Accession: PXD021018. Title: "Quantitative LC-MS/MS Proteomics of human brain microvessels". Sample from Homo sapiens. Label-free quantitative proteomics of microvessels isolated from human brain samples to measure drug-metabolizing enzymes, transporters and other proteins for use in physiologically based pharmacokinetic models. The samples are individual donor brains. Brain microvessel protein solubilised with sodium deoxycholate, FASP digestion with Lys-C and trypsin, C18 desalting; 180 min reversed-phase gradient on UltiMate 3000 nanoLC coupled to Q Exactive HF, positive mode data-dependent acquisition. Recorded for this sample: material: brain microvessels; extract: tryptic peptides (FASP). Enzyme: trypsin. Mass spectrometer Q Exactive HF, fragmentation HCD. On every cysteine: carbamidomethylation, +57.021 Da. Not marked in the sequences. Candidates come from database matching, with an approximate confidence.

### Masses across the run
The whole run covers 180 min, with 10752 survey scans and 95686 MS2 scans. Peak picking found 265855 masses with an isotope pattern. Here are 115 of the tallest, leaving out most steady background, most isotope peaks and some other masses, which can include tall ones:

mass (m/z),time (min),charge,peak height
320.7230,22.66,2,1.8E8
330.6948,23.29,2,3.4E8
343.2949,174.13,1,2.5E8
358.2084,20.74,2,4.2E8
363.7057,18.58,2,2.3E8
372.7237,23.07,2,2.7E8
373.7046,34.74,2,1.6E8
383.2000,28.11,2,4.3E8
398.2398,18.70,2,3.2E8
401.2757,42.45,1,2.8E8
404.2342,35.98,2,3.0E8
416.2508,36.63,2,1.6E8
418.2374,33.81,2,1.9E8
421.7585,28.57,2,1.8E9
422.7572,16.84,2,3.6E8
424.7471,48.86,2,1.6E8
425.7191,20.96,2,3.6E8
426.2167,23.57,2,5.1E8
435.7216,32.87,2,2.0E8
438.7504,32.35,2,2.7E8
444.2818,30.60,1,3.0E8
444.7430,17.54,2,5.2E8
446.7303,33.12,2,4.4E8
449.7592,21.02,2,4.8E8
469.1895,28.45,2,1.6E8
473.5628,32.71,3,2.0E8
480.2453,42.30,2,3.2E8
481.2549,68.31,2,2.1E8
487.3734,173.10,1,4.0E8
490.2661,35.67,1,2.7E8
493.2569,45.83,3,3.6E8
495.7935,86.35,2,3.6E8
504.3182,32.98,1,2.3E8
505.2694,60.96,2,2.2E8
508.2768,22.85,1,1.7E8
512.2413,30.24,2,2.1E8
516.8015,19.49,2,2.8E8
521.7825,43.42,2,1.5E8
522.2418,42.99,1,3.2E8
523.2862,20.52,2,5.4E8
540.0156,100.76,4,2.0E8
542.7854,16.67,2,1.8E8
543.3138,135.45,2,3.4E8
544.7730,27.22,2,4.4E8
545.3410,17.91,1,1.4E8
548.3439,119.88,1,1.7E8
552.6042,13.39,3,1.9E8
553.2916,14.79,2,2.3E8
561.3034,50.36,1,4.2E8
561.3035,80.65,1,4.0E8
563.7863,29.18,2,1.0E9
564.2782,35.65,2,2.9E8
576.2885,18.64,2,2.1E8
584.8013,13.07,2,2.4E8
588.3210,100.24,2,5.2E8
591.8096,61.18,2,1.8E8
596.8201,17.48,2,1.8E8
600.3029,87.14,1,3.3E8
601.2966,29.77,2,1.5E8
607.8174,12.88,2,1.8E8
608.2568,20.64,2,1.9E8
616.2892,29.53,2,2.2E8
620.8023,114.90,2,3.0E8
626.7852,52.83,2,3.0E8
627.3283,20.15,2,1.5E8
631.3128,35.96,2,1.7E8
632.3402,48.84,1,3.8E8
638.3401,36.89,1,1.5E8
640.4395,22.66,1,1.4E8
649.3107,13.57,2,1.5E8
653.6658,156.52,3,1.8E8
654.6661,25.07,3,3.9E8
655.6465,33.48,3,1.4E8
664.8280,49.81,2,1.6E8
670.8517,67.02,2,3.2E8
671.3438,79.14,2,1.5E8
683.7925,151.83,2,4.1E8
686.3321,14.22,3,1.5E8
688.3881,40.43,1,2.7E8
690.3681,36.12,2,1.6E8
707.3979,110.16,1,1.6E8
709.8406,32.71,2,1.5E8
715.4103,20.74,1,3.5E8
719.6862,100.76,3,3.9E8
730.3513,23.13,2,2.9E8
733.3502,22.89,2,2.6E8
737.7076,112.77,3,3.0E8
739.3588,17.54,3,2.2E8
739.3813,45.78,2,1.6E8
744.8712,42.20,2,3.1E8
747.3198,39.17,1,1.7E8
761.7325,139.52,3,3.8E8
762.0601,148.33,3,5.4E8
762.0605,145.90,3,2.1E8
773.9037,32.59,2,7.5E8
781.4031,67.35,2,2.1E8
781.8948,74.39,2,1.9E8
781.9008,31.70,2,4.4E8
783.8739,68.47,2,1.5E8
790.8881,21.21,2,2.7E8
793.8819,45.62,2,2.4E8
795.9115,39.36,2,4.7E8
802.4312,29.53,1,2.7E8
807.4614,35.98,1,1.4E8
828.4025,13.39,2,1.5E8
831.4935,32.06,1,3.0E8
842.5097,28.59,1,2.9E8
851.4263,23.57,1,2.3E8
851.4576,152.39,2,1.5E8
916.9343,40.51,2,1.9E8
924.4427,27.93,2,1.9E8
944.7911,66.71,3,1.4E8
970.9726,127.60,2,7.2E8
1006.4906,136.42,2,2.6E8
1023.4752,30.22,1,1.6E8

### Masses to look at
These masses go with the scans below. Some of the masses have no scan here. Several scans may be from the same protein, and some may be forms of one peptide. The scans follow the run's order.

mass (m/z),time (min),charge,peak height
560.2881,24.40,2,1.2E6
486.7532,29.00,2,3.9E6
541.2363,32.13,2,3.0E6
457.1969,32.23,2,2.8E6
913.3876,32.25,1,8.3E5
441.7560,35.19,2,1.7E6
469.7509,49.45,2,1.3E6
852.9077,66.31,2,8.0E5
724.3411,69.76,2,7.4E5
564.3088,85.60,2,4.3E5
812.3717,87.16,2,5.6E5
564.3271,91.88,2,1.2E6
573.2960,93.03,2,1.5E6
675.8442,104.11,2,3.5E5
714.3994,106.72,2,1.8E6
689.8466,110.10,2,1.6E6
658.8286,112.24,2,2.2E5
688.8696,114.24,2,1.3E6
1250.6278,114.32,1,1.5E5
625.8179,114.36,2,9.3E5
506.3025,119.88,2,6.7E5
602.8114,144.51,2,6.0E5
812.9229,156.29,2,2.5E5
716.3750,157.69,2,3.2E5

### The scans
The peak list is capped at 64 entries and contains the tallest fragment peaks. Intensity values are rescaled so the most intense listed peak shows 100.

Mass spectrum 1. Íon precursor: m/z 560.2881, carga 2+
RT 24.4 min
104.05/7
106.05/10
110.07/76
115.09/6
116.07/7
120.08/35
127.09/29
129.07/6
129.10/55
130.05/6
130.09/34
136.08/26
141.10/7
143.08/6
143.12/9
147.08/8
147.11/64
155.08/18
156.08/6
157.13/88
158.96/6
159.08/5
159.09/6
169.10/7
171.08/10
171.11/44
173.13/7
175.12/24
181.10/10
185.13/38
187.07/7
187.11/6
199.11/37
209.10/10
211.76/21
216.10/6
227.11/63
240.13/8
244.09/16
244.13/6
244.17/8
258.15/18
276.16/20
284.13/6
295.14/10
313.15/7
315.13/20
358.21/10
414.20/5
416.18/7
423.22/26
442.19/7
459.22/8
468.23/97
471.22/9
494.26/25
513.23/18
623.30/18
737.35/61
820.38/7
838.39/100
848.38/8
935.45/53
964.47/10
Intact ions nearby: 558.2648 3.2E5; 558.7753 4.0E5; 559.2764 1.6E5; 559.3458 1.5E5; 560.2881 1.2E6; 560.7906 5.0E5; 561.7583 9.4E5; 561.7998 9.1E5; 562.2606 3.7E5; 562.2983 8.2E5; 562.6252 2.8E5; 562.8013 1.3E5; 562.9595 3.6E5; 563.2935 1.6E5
Suggested sequence: LAPTNEAFEK, 0.99
Peak assignments:
838.39,y7
468.23,y8^2
157.13,a2
147.11,y1
737.35,y6
129.10,y1-18
935.45,y8
171.11,internal PT-28
185.13,b2
199.11,internal PT
120.08,immonium F
130.09,y1-17
423.22,y3
494.26,y4
276.16,y2
315.13,internal NEA
623.30,y5
258.15,y2-18
513.23,internal PTNEA
244.09,internal NE
295.14,internal PTN-18
181.10,internal PT-18
459.22,y8-18^2
313.15,internal PTN
416.18,internal TNEA
141.10,internal AP-28
442.19,internal PTNE
820.38,y7-18
169.10,internal AP
216.10,internal TN

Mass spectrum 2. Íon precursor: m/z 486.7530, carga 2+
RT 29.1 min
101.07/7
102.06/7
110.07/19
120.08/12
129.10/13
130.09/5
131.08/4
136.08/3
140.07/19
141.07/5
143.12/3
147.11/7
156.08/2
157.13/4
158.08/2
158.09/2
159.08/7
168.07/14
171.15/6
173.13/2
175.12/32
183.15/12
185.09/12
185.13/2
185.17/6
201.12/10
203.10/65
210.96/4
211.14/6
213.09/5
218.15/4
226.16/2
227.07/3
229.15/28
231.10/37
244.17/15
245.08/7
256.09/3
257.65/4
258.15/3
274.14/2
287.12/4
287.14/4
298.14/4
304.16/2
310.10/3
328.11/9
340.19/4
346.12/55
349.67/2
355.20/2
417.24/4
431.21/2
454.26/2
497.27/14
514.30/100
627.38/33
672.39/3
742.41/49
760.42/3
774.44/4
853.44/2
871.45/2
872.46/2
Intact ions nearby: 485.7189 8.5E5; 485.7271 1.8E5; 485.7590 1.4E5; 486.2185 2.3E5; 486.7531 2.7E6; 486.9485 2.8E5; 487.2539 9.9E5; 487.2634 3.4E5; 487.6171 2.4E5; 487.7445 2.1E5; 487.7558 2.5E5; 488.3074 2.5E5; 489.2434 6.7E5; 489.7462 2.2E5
Suggested sequence: TEDIPLER, 0.99
Peak assignments:
514.30,y4
203.10,a2
346.12,b3
742.41,y6
231.10,b2
627.38,y5
175.12,y1
497.27,y4-17
183.15,internal IP-28
328.11,b3-18
245.08,internal ED
102.06,immonium E
211.14,internal IP
213.09,b2-18
257.65,y4^2
417.24,y3
287.14,y2-17
340.19,internal PLE
227.07,internal ED-18
158.09,y1-17
304.16,y2
872.46,y7 isotope
871.45,y7
853.44,y7-18

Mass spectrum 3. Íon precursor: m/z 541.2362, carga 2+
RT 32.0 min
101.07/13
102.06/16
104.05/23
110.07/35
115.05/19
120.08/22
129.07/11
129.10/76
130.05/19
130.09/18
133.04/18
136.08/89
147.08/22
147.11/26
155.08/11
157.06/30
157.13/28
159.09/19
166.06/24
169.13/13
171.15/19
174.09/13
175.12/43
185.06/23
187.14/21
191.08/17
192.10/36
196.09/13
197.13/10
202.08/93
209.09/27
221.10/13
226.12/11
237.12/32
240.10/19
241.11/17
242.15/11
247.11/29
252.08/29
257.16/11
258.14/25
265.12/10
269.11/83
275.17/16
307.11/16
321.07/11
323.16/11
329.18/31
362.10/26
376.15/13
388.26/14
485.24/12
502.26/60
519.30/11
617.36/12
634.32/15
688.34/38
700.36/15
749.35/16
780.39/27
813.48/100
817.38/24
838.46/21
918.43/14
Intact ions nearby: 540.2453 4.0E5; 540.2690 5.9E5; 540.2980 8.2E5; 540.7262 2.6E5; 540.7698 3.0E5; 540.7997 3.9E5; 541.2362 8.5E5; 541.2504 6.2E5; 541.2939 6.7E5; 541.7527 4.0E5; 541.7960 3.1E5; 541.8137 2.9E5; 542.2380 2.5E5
Suggested sequence: SNMDDMLQK, 0.99
Peak assignments:
202.08,b2
129.10,y1-18
147.11,y1
362.10,internal MDD
258.14,y2-17
185.06,b2-17
104.05,immonium M
130.09,y1-17
749.35,y6
275.17,y2
634.32,y5
388.26,y3
174.09,a2
101.07,immonium Q
519.30,y4
257.16,y2-18

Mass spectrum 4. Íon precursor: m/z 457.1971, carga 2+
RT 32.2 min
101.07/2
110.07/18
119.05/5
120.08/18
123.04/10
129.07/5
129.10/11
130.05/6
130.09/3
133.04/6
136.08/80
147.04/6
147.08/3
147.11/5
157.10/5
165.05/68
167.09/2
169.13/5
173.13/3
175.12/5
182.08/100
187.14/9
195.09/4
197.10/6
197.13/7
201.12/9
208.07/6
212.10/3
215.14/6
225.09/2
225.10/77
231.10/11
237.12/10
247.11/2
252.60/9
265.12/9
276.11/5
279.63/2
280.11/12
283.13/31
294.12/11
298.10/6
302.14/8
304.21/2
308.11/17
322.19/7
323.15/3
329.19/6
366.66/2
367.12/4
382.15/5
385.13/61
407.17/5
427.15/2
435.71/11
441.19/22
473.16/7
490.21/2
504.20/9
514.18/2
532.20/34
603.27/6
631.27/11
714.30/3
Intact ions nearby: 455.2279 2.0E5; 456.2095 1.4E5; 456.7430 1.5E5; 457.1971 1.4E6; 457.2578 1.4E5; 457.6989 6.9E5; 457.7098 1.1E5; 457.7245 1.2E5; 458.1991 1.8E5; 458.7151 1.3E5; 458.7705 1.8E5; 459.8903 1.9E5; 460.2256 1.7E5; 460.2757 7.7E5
Suggested sequence: SHCFVTY, 0.95
Peak assignments:
182.08,y1
136.08,immonium Y
225.10,b2
385.13,b3
532.20,b4
283.13,y2
110.07,immonium H
120.08,immonium F
308.11,internal CF
280.11,internal CF-28
631.27,b5
265.12,y2-18
201.12,internal VT
504.20,a4
298.10,internal HC
603.27,a5
133.04,immonium C(cam)
197.10,a2
407.17,internal CFV
367.12,b3-18
173.13,internal VT-28
714.30,b6-18
366.66,b6^2
514.18,b4-18

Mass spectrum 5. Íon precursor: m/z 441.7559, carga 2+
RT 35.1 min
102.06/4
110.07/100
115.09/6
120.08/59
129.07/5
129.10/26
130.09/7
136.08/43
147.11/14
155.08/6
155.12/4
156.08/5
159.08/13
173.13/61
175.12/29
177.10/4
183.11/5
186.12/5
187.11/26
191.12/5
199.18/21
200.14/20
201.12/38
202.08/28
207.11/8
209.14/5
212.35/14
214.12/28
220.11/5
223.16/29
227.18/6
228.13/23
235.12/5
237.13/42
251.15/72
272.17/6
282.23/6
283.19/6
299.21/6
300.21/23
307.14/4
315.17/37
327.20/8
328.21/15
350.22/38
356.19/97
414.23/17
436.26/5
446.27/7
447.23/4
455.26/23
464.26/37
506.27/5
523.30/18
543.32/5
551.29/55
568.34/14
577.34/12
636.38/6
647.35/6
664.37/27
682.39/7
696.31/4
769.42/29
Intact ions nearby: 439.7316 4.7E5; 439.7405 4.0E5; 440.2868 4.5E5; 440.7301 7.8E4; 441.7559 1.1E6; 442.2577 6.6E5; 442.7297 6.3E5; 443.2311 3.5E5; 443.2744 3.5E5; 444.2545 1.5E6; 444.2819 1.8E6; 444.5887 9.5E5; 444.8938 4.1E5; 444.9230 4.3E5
Suggested sequence: ISNIVHIS, 0.99
Peak assignments:
110.07,immonium H
356.19,y3
173.13,a2
350.22,internal IVH
201.12,b2
315.17,b3
464.26,internal NIVH
769.42,y7
664.37,b6
228.13,y4^2
455.26,y4
414.23,internal SNIV
568.34,y5
327.20,internal NIV
682.39,y6
647.35,b6-17
636.38,a6
183.11,b2-18

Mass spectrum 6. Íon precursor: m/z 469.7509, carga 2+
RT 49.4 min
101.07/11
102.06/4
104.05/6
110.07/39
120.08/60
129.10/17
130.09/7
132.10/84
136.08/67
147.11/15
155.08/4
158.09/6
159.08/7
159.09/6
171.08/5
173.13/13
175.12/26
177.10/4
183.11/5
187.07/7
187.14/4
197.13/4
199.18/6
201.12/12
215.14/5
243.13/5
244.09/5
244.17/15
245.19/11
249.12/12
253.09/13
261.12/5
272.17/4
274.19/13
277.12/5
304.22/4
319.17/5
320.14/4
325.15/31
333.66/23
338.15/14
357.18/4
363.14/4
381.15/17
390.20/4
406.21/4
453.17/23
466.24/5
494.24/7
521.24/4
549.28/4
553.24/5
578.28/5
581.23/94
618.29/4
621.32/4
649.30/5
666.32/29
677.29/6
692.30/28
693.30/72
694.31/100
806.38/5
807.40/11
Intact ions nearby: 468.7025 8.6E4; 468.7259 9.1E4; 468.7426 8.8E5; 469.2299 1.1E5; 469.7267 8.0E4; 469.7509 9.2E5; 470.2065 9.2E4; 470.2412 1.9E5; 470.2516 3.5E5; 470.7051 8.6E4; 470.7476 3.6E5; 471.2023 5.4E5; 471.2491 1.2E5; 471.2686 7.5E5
Suggested sequence: AEHDQLLL, 0.95
Peak assignments:
694.31,b6
581.23,b5
132.10,y1
110.07,immonium H
666.32,a6
453.17,b4
381.15,internal HDQ
338.15,b3
807.40,b7
245.19,y2
101.07,immonium Q
494.24,internal HDQL
677.29,b6-17
553.24,a5
102.06,immonium E
357.18,internal DQL
320.14,b3-18

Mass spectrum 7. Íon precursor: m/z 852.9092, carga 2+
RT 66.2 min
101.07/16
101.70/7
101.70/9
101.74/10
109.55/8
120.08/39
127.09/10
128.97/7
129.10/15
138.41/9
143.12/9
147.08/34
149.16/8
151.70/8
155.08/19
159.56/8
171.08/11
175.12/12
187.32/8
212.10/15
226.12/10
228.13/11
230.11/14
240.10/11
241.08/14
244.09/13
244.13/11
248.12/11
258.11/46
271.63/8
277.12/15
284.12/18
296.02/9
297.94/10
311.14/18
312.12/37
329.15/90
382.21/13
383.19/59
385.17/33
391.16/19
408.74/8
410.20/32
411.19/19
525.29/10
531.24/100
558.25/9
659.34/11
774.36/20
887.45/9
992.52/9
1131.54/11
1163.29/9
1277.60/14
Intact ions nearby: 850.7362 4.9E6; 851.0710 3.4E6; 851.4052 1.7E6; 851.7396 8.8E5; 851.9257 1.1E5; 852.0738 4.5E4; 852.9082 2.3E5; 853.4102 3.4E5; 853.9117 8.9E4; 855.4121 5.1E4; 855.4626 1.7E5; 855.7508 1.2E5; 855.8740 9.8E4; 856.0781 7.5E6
Suggested sequence: QEAVFENLDKPGETQ, 0.99
Peak assignments:
531.24,y5
329.15,b3
258.11,b2
120.08,immonium F
312.12,b3-17
147.08,y1
385.17,internal PGET
410.20,b4-18
774.36,y7
411.19,b4-17
391.16,internal FEN
155.08,internal PG
311.14,b3-18
284.12,internal PGE
101.07,a1
277.12,internal FE
1277.60,y11
230.11,a2
241.08,b2-17
244.09,internal EN
228.13,internal NL
244.13,internal DK
659.34,y6
248.12,y2
240.10,b2-18
127.09,internal PG-28
887.45,y8
558.25,b5-17

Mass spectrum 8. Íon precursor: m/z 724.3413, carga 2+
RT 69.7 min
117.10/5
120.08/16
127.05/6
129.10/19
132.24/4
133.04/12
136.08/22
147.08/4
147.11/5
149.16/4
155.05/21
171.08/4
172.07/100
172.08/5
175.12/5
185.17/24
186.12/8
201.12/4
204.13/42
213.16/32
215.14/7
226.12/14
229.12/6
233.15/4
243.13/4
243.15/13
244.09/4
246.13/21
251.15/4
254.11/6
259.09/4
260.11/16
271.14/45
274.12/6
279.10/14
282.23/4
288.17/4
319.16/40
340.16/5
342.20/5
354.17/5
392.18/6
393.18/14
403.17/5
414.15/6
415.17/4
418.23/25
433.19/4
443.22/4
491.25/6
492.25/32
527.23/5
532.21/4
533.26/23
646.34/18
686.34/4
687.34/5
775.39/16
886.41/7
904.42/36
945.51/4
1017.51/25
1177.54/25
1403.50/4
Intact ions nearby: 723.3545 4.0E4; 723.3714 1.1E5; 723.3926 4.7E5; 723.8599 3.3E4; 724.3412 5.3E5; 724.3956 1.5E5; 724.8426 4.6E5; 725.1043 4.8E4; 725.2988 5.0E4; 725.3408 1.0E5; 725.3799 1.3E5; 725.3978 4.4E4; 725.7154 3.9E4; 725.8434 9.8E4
Suggested sequence: GNVCIEEIDVDGK, 0.99
Peak assignments:
172.07,b2
271.14,b3
204.13,y2
319.16,y3
904.42,y8
1017.51,y9
1177.54,y10
418.23,y4
533.26,y5
155.05,b2-17
246.13,internal CI-28
129.10,y1-18
646.34,y6
775.39,y7
260.11,internal VC
243.15,a3
133.04,immonium C(cam)
186.12,y2-18
886.41,y8-18
215.14,internal IE-28
414.15,b4-17
229.12,internal ID
254.11,b3-17
274.12,internal CI
527.23,b5-17
147.11,y1
243.13,internal IE
201.12,internal ID-28
443.22,internal IDVD
532.21,internal CIEE
259.09,internal EE

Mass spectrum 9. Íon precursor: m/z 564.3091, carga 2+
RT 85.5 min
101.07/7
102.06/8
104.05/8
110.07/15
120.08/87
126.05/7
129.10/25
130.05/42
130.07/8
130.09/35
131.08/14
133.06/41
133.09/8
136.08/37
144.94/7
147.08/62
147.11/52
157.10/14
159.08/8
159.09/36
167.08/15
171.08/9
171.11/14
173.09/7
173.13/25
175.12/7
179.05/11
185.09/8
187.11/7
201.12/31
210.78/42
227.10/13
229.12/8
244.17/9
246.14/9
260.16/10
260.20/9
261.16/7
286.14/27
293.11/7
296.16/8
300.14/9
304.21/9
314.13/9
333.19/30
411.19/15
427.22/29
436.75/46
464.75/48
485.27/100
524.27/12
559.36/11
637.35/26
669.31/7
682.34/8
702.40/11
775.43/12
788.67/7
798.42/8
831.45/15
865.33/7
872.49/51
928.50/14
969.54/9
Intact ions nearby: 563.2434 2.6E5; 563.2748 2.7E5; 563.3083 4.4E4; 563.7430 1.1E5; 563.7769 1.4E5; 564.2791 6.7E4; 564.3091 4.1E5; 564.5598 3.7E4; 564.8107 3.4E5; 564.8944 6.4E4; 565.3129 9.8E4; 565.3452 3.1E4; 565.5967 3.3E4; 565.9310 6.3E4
Suggested sequence: ASPPTDLIWK, 0.99
Peak assignments:
485.27,y8^2
147.11,y1
872.49,y7
436.75,y7^2
159.09,immonium W
130.09,y1-17
333.19,y2
427.22,internal PTDL
637.35,internal PPTDLI
129.10,y1-18
411.19,internal PPTD
131.08,a2
524.27,internal PPTDL
775.43,y6
559.36,y4
314.13,internal PTD
969.54,y8
159.08,b2
296.16,internal PPT
682.34,b7

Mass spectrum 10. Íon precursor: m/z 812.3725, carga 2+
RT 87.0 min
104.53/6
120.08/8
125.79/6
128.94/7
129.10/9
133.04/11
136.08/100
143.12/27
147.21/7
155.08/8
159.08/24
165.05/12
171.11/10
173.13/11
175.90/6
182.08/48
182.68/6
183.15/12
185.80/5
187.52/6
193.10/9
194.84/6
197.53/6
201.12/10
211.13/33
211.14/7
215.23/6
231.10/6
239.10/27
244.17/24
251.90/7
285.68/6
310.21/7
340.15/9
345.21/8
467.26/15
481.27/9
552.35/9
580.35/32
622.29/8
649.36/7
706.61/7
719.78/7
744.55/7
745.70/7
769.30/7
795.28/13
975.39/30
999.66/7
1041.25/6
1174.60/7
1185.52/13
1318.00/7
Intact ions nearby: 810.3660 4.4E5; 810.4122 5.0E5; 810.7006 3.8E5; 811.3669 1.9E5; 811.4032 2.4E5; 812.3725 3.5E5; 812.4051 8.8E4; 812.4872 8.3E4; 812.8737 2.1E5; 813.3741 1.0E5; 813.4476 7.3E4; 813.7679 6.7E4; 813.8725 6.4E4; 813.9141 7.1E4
Suggested sequence: KYDGYTSCPLVTGY, 0.90
Peak assignments:
136.08,immonium Y
182.08,y1
975.39,b8
239.10,y2
1185.52,b10
133.04,immonium C(cam)
340.15,y3
649.36,y6
310.21,internal PLV

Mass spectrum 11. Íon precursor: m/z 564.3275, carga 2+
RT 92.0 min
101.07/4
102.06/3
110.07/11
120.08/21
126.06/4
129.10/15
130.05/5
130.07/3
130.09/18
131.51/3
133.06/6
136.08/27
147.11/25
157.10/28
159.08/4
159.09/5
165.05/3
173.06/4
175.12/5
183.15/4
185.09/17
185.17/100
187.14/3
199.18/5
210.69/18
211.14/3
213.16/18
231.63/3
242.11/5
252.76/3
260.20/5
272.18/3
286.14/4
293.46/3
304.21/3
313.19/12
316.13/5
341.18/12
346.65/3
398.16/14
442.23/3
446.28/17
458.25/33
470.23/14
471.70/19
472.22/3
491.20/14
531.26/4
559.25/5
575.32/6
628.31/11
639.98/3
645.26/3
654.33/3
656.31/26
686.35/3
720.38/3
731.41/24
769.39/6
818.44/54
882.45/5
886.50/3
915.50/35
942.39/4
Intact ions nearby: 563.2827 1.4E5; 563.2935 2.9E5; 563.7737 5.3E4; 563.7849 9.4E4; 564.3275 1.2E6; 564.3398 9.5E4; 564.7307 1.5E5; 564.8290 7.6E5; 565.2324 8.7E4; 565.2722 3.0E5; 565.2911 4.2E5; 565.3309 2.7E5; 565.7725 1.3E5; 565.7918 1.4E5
Suggested sequence: VIPSGVEWIK, 0.99
Peak assignments:
185.17,a2
818.44,y7
915.50,y8
458.25,y8^2
157.10,internal GV
656.31,internal PSGVEW
147.11,y1
731.41,y6
130.09,y1-17
213.16,b2
446.28,y3
185.09,internal PS
129.10,y1-18
470.23,internal PSGVE
341.18,internal PSGV
575.32,y4
260.20,y2
316.13,internal EW
159.09,immonium W
242.11,internal PSG
286.14,internal GVE
183.15,internal IP-28
211.14,internal IP
472.22,internal GVEW
102.06,immonium E

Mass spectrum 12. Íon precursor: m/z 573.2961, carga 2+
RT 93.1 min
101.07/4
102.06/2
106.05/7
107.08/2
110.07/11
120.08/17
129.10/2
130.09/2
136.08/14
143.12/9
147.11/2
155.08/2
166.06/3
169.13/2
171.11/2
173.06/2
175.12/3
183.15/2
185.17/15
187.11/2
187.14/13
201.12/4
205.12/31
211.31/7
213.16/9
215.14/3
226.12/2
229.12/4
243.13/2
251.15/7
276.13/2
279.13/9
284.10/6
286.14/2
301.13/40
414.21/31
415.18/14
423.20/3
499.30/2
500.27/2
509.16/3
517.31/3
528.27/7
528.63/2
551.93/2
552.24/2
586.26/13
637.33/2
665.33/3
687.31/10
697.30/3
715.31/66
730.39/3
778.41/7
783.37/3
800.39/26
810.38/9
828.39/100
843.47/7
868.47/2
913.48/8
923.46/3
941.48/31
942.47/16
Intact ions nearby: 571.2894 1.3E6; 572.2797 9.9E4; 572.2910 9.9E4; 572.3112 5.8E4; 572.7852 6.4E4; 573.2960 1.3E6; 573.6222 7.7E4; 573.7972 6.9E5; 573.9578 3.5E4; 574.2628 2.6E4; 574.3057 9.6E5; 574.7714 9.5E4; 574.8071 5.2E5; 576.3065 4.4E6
Suggested sequence: YHIGDEILVS, 0.99
Peak assignments:
828.39,b7
715.31,b6
301.13,b2
941.48,b8
414.21,b3
205.12,y2
800.39,a7
185.17,internal LV-28
136.08,immonium Y
415.18,internal IGDE
586.26,b5
110.07,immonium H
687.31,a6
213.16,internal LV
143.12,internal IG-28
810.38,b7-18
913.48,a8
251.15,internal HI
106.05,y1
423.20,internal HIGD
697.30,b6-18
215.14,internal EI-28
923.46,b8-18
187.11,y2-18
243.13,internal EI
102.06,immonium E
171.11,internal IG
173.06,internal GD
286.14,internal IGD

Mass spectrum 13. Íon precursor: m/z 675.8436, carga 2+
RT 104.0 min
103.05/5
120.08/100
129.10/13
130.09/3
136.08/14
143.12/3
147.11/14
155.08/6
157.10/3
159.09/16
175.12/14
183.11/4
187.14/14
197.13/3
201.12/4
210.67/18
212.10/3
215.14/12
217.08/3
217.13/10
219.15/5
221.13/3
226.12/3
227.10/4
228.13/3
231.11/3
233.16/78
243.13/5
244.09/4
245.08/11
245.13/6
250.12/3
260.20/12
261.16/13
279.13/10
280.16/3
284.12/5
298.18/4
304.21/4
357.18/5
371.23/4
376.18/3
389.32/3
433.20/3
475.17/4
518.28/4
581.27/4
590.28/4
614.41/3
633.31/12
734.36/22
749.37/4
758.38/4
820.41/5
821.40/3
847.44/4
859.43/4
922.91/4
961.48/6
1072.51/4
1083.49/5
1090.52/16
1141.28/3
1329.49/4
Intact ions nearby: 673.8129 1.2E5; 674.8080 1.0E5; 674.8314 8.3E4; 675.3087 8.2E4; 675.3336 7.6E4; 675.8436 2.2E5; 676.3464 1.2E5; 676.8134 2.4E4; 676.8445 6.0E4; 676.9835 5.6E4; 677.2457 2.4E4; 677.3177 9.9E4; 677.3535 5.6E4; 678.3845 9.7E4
Suggested sequence: FLENLTDEELK, 0.99
Peak assignments:
120.08,immonium F
233.16,a2
734.36,y6
1090.52,y9
187.14,internal LT-28
147.11,y1
261.16,b2
129.10,y1-18
215.14,internal LT
633.31,y5
260.20,y2
245.08,internal DE
961.48,y8
243.13,internal LE
357.18,internal LEN
847.44,y7
475.17,internal TDEE
1072.51,y9-18
518.28,y4
244.09,internal EN
371.23,y3-18
130.09,y1-17
228.13,internal NL
197.13,internal LT-18
217.08,internal TD

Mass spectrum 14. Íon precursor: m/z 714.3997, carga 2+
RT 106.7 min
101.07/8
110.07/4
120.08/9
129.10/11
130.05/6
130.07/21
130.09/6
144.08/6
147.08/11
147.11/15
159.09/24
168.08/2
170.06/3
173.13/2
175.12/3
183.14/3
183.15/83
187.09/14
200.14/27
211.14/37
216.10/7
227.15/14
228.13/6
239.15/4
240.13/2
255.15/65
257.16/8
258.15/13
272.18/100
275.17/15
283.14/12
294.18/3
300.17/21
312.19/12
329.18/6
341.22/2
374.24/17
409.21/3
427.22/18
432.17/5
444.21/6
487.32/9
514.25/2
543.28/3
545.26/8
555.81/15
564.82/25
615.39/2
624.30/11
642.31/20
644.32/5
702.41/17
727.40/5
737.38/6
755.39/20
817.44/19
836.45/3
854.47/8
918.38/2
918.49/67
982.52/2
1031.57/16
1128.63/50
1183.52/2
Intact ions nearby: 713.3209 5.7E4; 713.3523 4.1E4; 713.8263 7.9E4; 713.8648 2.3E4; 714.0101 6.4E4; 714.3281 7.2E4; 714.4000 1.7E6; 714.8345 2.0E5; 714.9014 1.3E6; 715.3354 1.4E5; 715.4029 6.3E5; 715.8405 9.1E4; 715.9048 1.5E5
Suggested sequence: WLPLTDSQIVQK, 0.99
Peak assignments:
272.18,a2
183.15,internal LP-28
918.49,y8
1128.63,y10
211.14,internal LP
564.82,y10^2
159.09,immonium W
300.17,b2
642.31,internal PLTDSQ
817.44,y7
427.22,internal PLTD
374.24,y3
702.41,y6
1031.57,y9
275.17,y2
555.81,y10-18^2
147.11,y1
258.15,y2-17
312.19,internal PLT
129.10,y1-18
487.32,y4
101.07,immonium Q
257.16,y2-18
216.10,internal SQ
444.21,internal DSQI
228.13,internal VQ
130.09,y1-17
329.18,internal SQI
432.17,internal TDSQ
294.18,internal PLT-18
615.39,y5
341.22,internal QIV
514.25,internal PLTDS

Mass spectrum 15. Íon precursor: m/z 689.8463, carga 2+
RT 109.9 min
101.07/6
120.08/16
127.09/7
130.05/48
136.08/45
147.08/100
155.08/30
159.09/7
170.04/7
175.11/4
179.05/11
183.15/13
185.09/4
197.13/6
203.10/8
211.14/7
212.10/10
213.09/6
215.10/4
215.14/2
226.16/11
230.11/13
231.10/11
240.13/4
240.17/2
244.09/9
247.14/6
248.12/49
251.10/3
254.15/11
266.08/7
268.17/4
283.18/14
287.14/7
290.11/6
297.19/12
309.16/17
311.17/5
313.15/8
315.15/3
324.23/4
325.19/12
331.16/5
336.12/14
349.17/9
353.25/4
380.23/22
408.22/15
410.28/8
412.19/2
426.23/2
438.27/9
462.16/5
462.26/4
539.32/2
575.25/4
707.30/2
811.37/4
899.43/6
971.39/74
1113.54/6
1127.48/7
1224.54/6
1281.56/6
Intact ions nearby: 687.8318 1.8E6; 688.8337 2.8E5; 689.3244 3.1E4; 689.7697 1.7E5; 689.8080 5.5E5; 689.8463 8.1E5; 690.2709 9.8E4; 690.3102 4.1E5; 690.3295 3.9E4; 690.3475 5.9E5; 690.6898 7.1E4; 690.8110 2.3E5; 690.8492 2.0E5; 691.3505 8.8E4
Suggested sequence: GSYGDLGGPIITTQ, 0.90
Peak assignments:
147.08,y1
248.12,y2
130.05,y1-17
136.08,immonium Y
155.08,internal GP
336.12,internal YGD
183.15,internal PI-28
230.11,y2-18
325.19,internal LGGP
231.10,y2-17
212.10,internal GGP
349.17,y3
203.10,internal TT
211.14,internal PI
127.09,internal GP-28
290.11,b3-18
101.07,immonium Q
197.13,internal IT-18
899.43,b10-18
331.16,y3-18
462.16,b5-18
268.17,internal GPI
175.11,internal TT-28
324.23,internal PII
185.09,internal TT-18
575.25,b6-18
462.26,y4
251.10,internal SY
215.14,internal IT
707.30,b8

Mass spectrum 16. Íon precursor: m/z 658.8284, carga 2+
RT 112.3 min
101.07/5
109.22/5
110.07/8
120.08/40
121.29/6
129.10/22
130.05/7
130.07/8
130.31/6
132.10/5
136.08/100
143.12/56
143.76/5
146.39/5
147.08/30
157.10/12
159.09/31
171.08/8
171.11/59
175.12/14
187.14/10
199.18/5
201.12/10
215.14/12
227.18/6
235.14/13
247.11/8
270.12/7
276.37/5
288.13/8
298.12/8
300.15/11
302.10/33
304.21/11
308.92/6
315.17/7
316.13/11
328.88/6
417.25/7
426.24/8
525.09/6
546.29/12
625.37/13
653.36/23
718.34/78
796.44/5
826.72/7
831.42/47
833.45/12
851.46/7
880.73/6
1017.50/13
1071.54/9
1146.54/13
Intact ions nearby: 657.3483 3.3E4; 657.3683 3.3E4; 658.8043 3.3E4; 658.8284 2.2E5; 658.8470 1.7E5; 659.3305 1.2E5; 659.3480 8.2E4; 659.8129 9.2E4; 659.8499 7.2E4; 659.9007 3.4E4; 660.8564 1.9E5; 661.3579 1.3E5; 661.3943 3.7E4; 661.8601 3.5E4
Suggested sequence: AVEWLGDELER, 0.99
Peak assignments:
718.34,y6
171.11,b2
143.12,a2
831.42,y7
302.10,internal GDE
159.09,immonium W
175.12,y1
1146.54,y9
1017.50,y8
546.29,y4
300.15,b3
417.25,y3

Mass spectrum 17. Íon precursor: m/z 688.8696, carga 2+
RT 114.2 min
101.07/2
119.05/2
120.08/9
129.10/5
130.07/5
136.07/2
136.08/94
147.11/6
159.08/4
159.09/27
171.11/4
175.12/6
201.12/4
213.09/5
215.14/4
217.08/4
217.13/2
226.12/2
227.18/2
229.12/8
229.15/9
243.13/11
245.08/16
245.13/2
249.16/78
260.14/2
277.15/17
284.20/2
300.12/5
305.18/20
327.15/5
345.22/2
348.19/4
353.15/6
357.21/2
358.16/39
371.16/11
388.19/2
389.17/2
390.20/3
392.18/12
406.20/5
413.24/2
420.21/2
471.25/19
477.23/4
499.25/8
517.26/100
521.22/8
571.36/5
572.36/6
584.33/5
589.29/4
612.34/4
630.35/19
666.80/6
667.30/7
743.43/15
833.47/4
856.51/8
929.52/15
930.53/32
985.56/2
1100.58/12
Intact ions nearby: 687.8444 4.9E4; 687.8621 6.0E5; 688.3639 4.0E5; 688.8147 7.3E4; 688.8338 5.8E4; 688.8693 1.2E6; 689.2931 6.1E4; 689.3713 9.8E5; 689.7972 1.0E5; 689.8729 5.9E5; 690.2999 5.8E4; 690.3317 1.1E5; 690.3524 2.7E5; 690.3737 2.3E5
Suggested sequence: YIDELLIPDSAK, 0.99
Peak assignments:
517.26,y5
136.08,immonium Y
249.16,a2
358.16,internal IDE
305.18,y3
471.25,internal IDEL
630.35,y6
277.15,b2
245.08,internal DE
743.43,y7
392.18,b3
1100.58,y10
243.13,internal EL
371.16,internal PDSA
856.51,y8
499.25,y5-18
229.12,internal ID
521.22,b4
147.11,y1
213.09,internal PD
300.12,internal PDS
129.10,y1-18
217.08,internal DE-28
612.34,y6-18
215.14,internal EL-28
159.08,internal SA
201.12,y2-17
227.18,internal LL
985.56,y9
420.21,y4

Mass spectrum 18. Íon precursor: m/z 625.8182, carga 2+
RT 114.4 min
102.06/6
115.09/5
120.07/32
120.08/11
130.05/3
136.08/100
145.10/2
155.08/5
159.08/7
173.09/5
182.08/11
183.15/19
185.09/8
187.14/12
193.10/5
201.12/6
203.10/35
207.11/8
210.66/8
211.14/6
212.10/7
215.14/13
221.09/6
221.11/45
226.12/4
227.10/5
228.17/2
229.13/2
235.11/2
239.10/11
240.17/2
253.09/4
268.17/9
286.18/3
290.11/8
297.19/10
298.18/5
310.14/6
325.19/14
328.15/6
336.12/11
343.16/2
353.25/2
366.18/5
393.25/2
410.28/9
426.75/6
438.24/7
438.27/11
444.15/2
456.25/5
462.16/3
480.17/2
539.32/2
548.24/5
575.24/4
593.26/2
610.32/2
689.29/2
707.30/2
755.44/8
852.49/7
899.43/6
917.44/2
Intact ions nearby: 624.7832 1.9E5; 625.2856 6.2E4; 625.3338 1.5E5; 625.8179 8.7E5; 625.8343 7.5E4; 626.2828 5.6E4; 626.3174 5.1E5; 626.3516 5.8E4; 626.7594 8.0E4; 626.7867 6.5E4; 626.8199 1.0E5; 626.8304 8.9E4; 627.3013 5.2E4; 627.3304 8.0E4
Against scan 15, the neutral mass is about 128.06 Da lighter. The peaks in common include scan 15's b8. Moved by the same mass: that scan's y2 to 120.07 (y1 here), y3 to 221.11 (y2 here).
Suggested sequence: GSYGDLGGPIITT, 0.99
Peak assignments:
136.08,immonium Y
221.11,y2
203.10,y2-18
120.07,y1
183.15,internal PI-28
325.19,internal LGGP
215.14,internal IT
187.14,internal IT-28
336.12,internal YGD
268.17,internal GPI
290.11,b3-18
212.10,internal GGP
211.14,internal PI
221.09,internal YG
899.43,b10-18
102.06,y1-18
193.10,internal YG-28
155.08,internal GP
575.24,b6-18
462.16,b5-18
343.16,internal GDLG
707.30,b8
917.44,b10
689.29,b8-18
480.17,b5
593.26,b6

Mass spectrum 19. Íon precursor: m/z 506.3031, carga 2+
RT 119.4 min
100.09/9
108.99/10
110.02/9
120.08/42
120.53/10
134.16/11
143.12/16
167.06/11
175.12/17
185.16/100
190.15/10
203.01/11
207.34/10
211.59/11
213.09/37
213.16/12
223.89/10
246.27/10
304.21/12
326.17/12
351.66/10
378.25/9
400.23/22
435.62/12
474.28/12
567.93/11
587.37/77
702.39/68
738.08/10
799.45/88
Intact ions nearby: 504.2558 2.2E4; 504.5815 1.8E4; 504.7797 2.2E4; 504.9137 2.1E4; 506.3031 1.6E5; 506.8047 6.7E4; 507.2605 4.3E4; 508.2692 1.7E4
Suggested sequence: LVPDLWIR, 0.99
Peak assignments:
185.16,a2
799.45,y6
587.37,y4
702.39,y5
213.09,internal PD
400.23,y6^2
175.12,y1
213.16,b2
326.17,internal PDL
474.28,y3

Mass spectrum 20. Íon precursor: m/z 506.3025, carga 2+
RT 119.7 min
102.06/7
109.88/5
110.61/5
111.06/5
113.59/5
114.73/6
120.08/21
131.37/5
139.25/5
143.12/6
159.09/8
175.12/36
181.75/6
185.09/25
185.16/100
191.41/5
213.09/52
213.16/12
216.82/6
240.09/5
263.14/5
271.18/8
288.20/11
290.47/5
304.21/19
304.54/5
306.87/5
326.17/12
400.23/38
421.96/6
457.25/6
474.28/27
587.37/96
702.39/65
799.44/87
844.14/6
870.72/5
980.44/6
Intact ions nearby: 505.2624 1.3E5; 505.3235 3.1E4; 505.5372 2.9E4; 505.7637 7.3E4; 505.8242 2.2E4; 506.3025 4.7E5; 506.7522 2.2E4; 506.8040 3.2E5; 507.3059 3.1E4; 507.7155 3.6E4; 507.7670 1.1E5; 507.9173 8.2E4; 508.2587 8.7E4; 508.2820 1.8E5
Same precursor as scan 19 and at about the same time. Shared peaks include scan 19's b2, y1, y3, y4, y5, y6 and y6^2.
Suggested sequence: LVPDLWIR, 0.99
Peak assignments:
185.16,a2
587.37,y4
799.44,y6
702.39,y5
213.09,internal PD
400.23,y6^2
175.12,y1
474.28,y3
185.09,internal PD-28
213.16,b2
326.17,internal PDL
288.20,y2
271.18,y2-17
159.09,immonium W
457.25,y3-17

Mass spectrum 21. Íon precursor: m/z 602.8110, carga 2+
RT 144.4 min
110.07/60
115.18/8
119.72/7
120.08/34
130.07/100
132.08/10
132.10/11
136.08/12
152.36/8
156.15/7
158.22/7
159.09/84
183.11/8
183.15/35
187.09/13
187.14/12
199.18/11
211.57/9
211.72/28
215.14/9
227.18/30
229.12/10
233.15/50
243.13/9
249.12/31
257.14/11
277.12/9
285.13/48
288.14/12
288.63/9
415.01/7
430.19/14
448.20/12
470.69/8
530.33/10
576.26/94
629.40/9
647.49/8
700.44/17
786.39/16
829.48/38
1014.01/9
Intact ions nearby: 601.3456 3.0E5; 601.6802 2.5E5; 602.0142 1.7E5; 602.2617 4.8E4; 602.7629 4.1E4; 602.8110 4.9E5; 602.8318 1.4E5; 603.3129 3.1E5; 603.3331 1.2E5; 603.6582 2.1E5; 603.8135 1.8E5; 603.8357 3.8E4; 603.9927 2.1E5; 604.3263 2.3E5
Suggested sequence: HFYQPIWTL, 0.99
Peak assignments:
576.26,b4
159.09,immonium W
110.07,immonium H
233.15,y2
285.13,b2
120.08,immonium F
786.39,b6
430.19,b3-18
448.20,b3
288.14,internal WT
136.08,immonium Y
132.10,y1
257.14,a2
215.14,y2-18
288.63,b4^2

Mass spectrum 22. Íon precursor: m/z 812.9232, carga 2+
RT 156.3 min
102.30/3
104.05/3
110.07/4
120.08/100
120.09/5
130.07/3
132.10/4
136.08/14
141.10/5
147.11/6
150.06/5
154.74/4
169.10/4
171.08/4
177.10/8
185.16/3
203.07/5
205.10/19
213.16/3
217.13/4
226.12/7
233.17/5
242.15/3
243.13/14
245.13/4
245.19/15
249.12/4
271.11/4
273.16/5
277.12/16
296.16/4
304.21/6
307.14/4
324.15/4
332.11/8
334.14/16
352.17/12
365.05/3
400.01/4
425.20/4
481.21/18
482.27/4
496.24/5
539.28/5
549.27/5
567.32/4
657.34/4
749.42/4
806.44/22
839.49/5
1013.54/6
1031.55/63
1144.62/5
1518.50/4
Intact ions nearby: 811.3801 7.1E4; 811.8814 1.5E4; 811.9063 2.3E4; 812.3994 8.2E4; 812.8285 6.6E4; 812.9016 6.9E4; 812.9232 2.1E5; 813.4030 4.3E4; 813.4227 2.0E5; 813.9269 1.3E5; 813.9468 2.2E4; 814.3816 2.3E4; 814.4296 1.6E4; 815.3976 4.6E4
Suggested sequence: FGFELPQGPLGTSFK, 0.99
Peak assignments:
120.08,immonium F
1031.55,y10
806.44,y8
205.10,b2
481.21,b4
334.14,internal GFE
277.12,internal FE
243.13,internal EL
352.17,b3
177.10,a2
226.12,internal PQ
1013.54,y10-18
147.11,y1
539.28,y5
749.42,y7
482.27,y4
249.12,internal FE-28

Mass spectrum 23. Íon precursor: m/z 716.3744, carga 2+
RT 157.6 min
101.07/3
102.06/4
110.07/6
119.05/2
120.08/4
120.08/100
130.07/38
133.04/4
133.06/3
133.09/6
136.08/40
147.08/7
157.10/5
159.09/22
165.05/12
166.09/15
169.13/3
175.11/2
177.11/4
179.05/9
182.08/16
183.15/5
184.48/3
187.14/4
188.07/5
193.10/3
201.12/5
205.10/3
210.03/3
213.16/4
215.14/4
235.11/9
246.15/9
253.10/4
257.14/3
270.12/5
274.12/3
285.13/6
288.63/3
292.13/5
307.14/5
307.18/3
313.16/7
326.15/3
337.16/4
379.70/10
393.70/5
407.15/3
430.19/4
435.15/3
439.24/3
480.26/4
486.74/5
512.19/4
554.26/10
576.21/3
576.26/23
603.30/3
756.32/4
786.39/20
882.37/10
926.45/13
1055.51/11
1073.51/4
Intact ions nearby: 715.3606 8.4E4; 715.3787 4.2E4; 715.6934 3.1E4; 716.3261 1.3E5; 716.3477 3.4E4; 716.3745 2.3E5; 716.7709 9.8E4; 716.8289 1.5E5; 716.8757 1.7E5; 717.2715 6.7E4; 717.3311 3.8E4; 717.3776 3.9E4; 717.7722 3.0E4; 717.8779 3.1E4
Compared with scan 21, this peptide measures about 227.13 Da heavier. Shared peaks include scan 21's b2, b4 and b6.
Suggested sequence: HFYQPIWTLVGA, 0.99
Peak assignments:
120.08,immonium F
136.08,immonium Y
576.26,b4
159.09,immonium W
786.39,b6
1055.51,b8-18
246.15,y3
147.08,y2
285.13,b2
110.07,immonium H
157.10,internal VG
486.74,b7^2
393.70,b6^2
292.13,internal YQ
1073.51,b8
187.14,internal TL-28
430.19,b3-18
215.14,internal TL
213.16,internal LV
101.07,immonium Q
257.14,a2

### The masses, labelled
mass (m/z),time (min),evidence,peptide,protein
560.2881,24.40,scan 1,LAPTNEAFEK,TGFBI
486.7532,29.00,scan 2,TEDIPLER,COL15A1
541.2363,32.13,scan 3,SNMDDMLQK,COL15A1
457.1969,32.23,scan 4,SHCFVTY,ACIN1
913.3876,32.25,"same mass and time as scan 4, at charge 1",SHCFVTY,ACIN1
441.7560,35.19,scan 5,ISNIVHIS,ACIN1
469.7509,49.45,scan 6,AEHDQLLL,LMNB1
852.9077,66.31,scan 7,QEAVFENLDKPGETQ,SQOR
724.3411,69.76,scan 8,GNVCIEEIDVDGK,LMNB1
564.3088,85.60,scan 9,ASPPTDLIWK,LMNB1
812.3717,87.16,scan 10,KYDGYTSCPLVTGY,SQOR
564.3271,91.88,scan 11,VIPSGVEWIK,SQOR
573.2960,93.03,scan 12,YHIGDEILVS,TGFBI
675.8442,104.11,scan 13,FLENLTDEELK,USP9X
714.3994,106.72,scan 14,WLPLTDSQIVQK,ACIN1
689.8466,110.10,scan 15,GSYGDLGGPIITTQ,HNRNPK
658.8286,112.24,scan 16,AVEWLGDELER,USP9X (or a close relative)
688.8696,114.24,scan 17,YIDELLIPDSAK,TGFBI
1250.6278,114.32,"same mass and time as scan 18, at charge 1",GSYGDLGGPIITT,HNRNPK
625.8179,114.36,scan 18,GSYGDLGGPIITT,HNRNPK
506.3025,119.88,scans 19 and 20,LVPDLWIR,SART3
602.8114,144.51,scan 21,HFYQPIWTL,SQOR
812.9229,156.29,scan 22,FGFELPQGPLGTSFK,TXNIP
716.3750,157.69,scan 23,HFYQPIWTLVGA,SQOR

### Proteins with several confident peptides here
- Scans 1, 12 and 17: 3 peptides of Transforming growth factor-beta-induced protein ig-h3 (TGFBI, Q15582). These scans cover residues 278-287, 366-377 and 571-580 of its 683 residues.
- Scans 2 and 3: 2 peptides of Collagen alpha-1(XV) chain (COL15A1, P39059). These scans cover residues 869-876 and 1139-1147 of its 1388 residues.
- Scans 4, 5 and 14: 3 peptides of Apoptotic chromatin condensation inducer in the nucleus (ACIN1, Q9UKV3). These scans cover residues 1010-1017, 1050-1056 and 1226-1237 of its 1341 residues.
- Scans 6, 8 and 9: 3 peptides of Lamin-B1 (LMNB1, P20700). These scans cover residues 112-119, 440-452 and 507-516 of its 586 residues.
- Scans 7, 10, 11, 21 and 23: 5 peptides of Sulfide:quinone oxidoreductase, mitochondrial (SQOR, Q9Y6N5). These scans cover residues 80-91, 106-115, 271-285 and 372-385 of its 450 residues.
- Scans 13 and 16: 2 peptides of Ubiquitin carboxyl-terminal hydrolase 9X (USP9X, Q93008). These scans cover residues 285-295 and 2418-2428 of its 2554 residues. 1 of the peptides could also come from a close relative.
- Scans 15 and 18: 2 peptides of Heterogeneous nuclear ribonucleoprotein K (HNRNPK, P61978). These scans cover residues 378-391 of its 463 residues.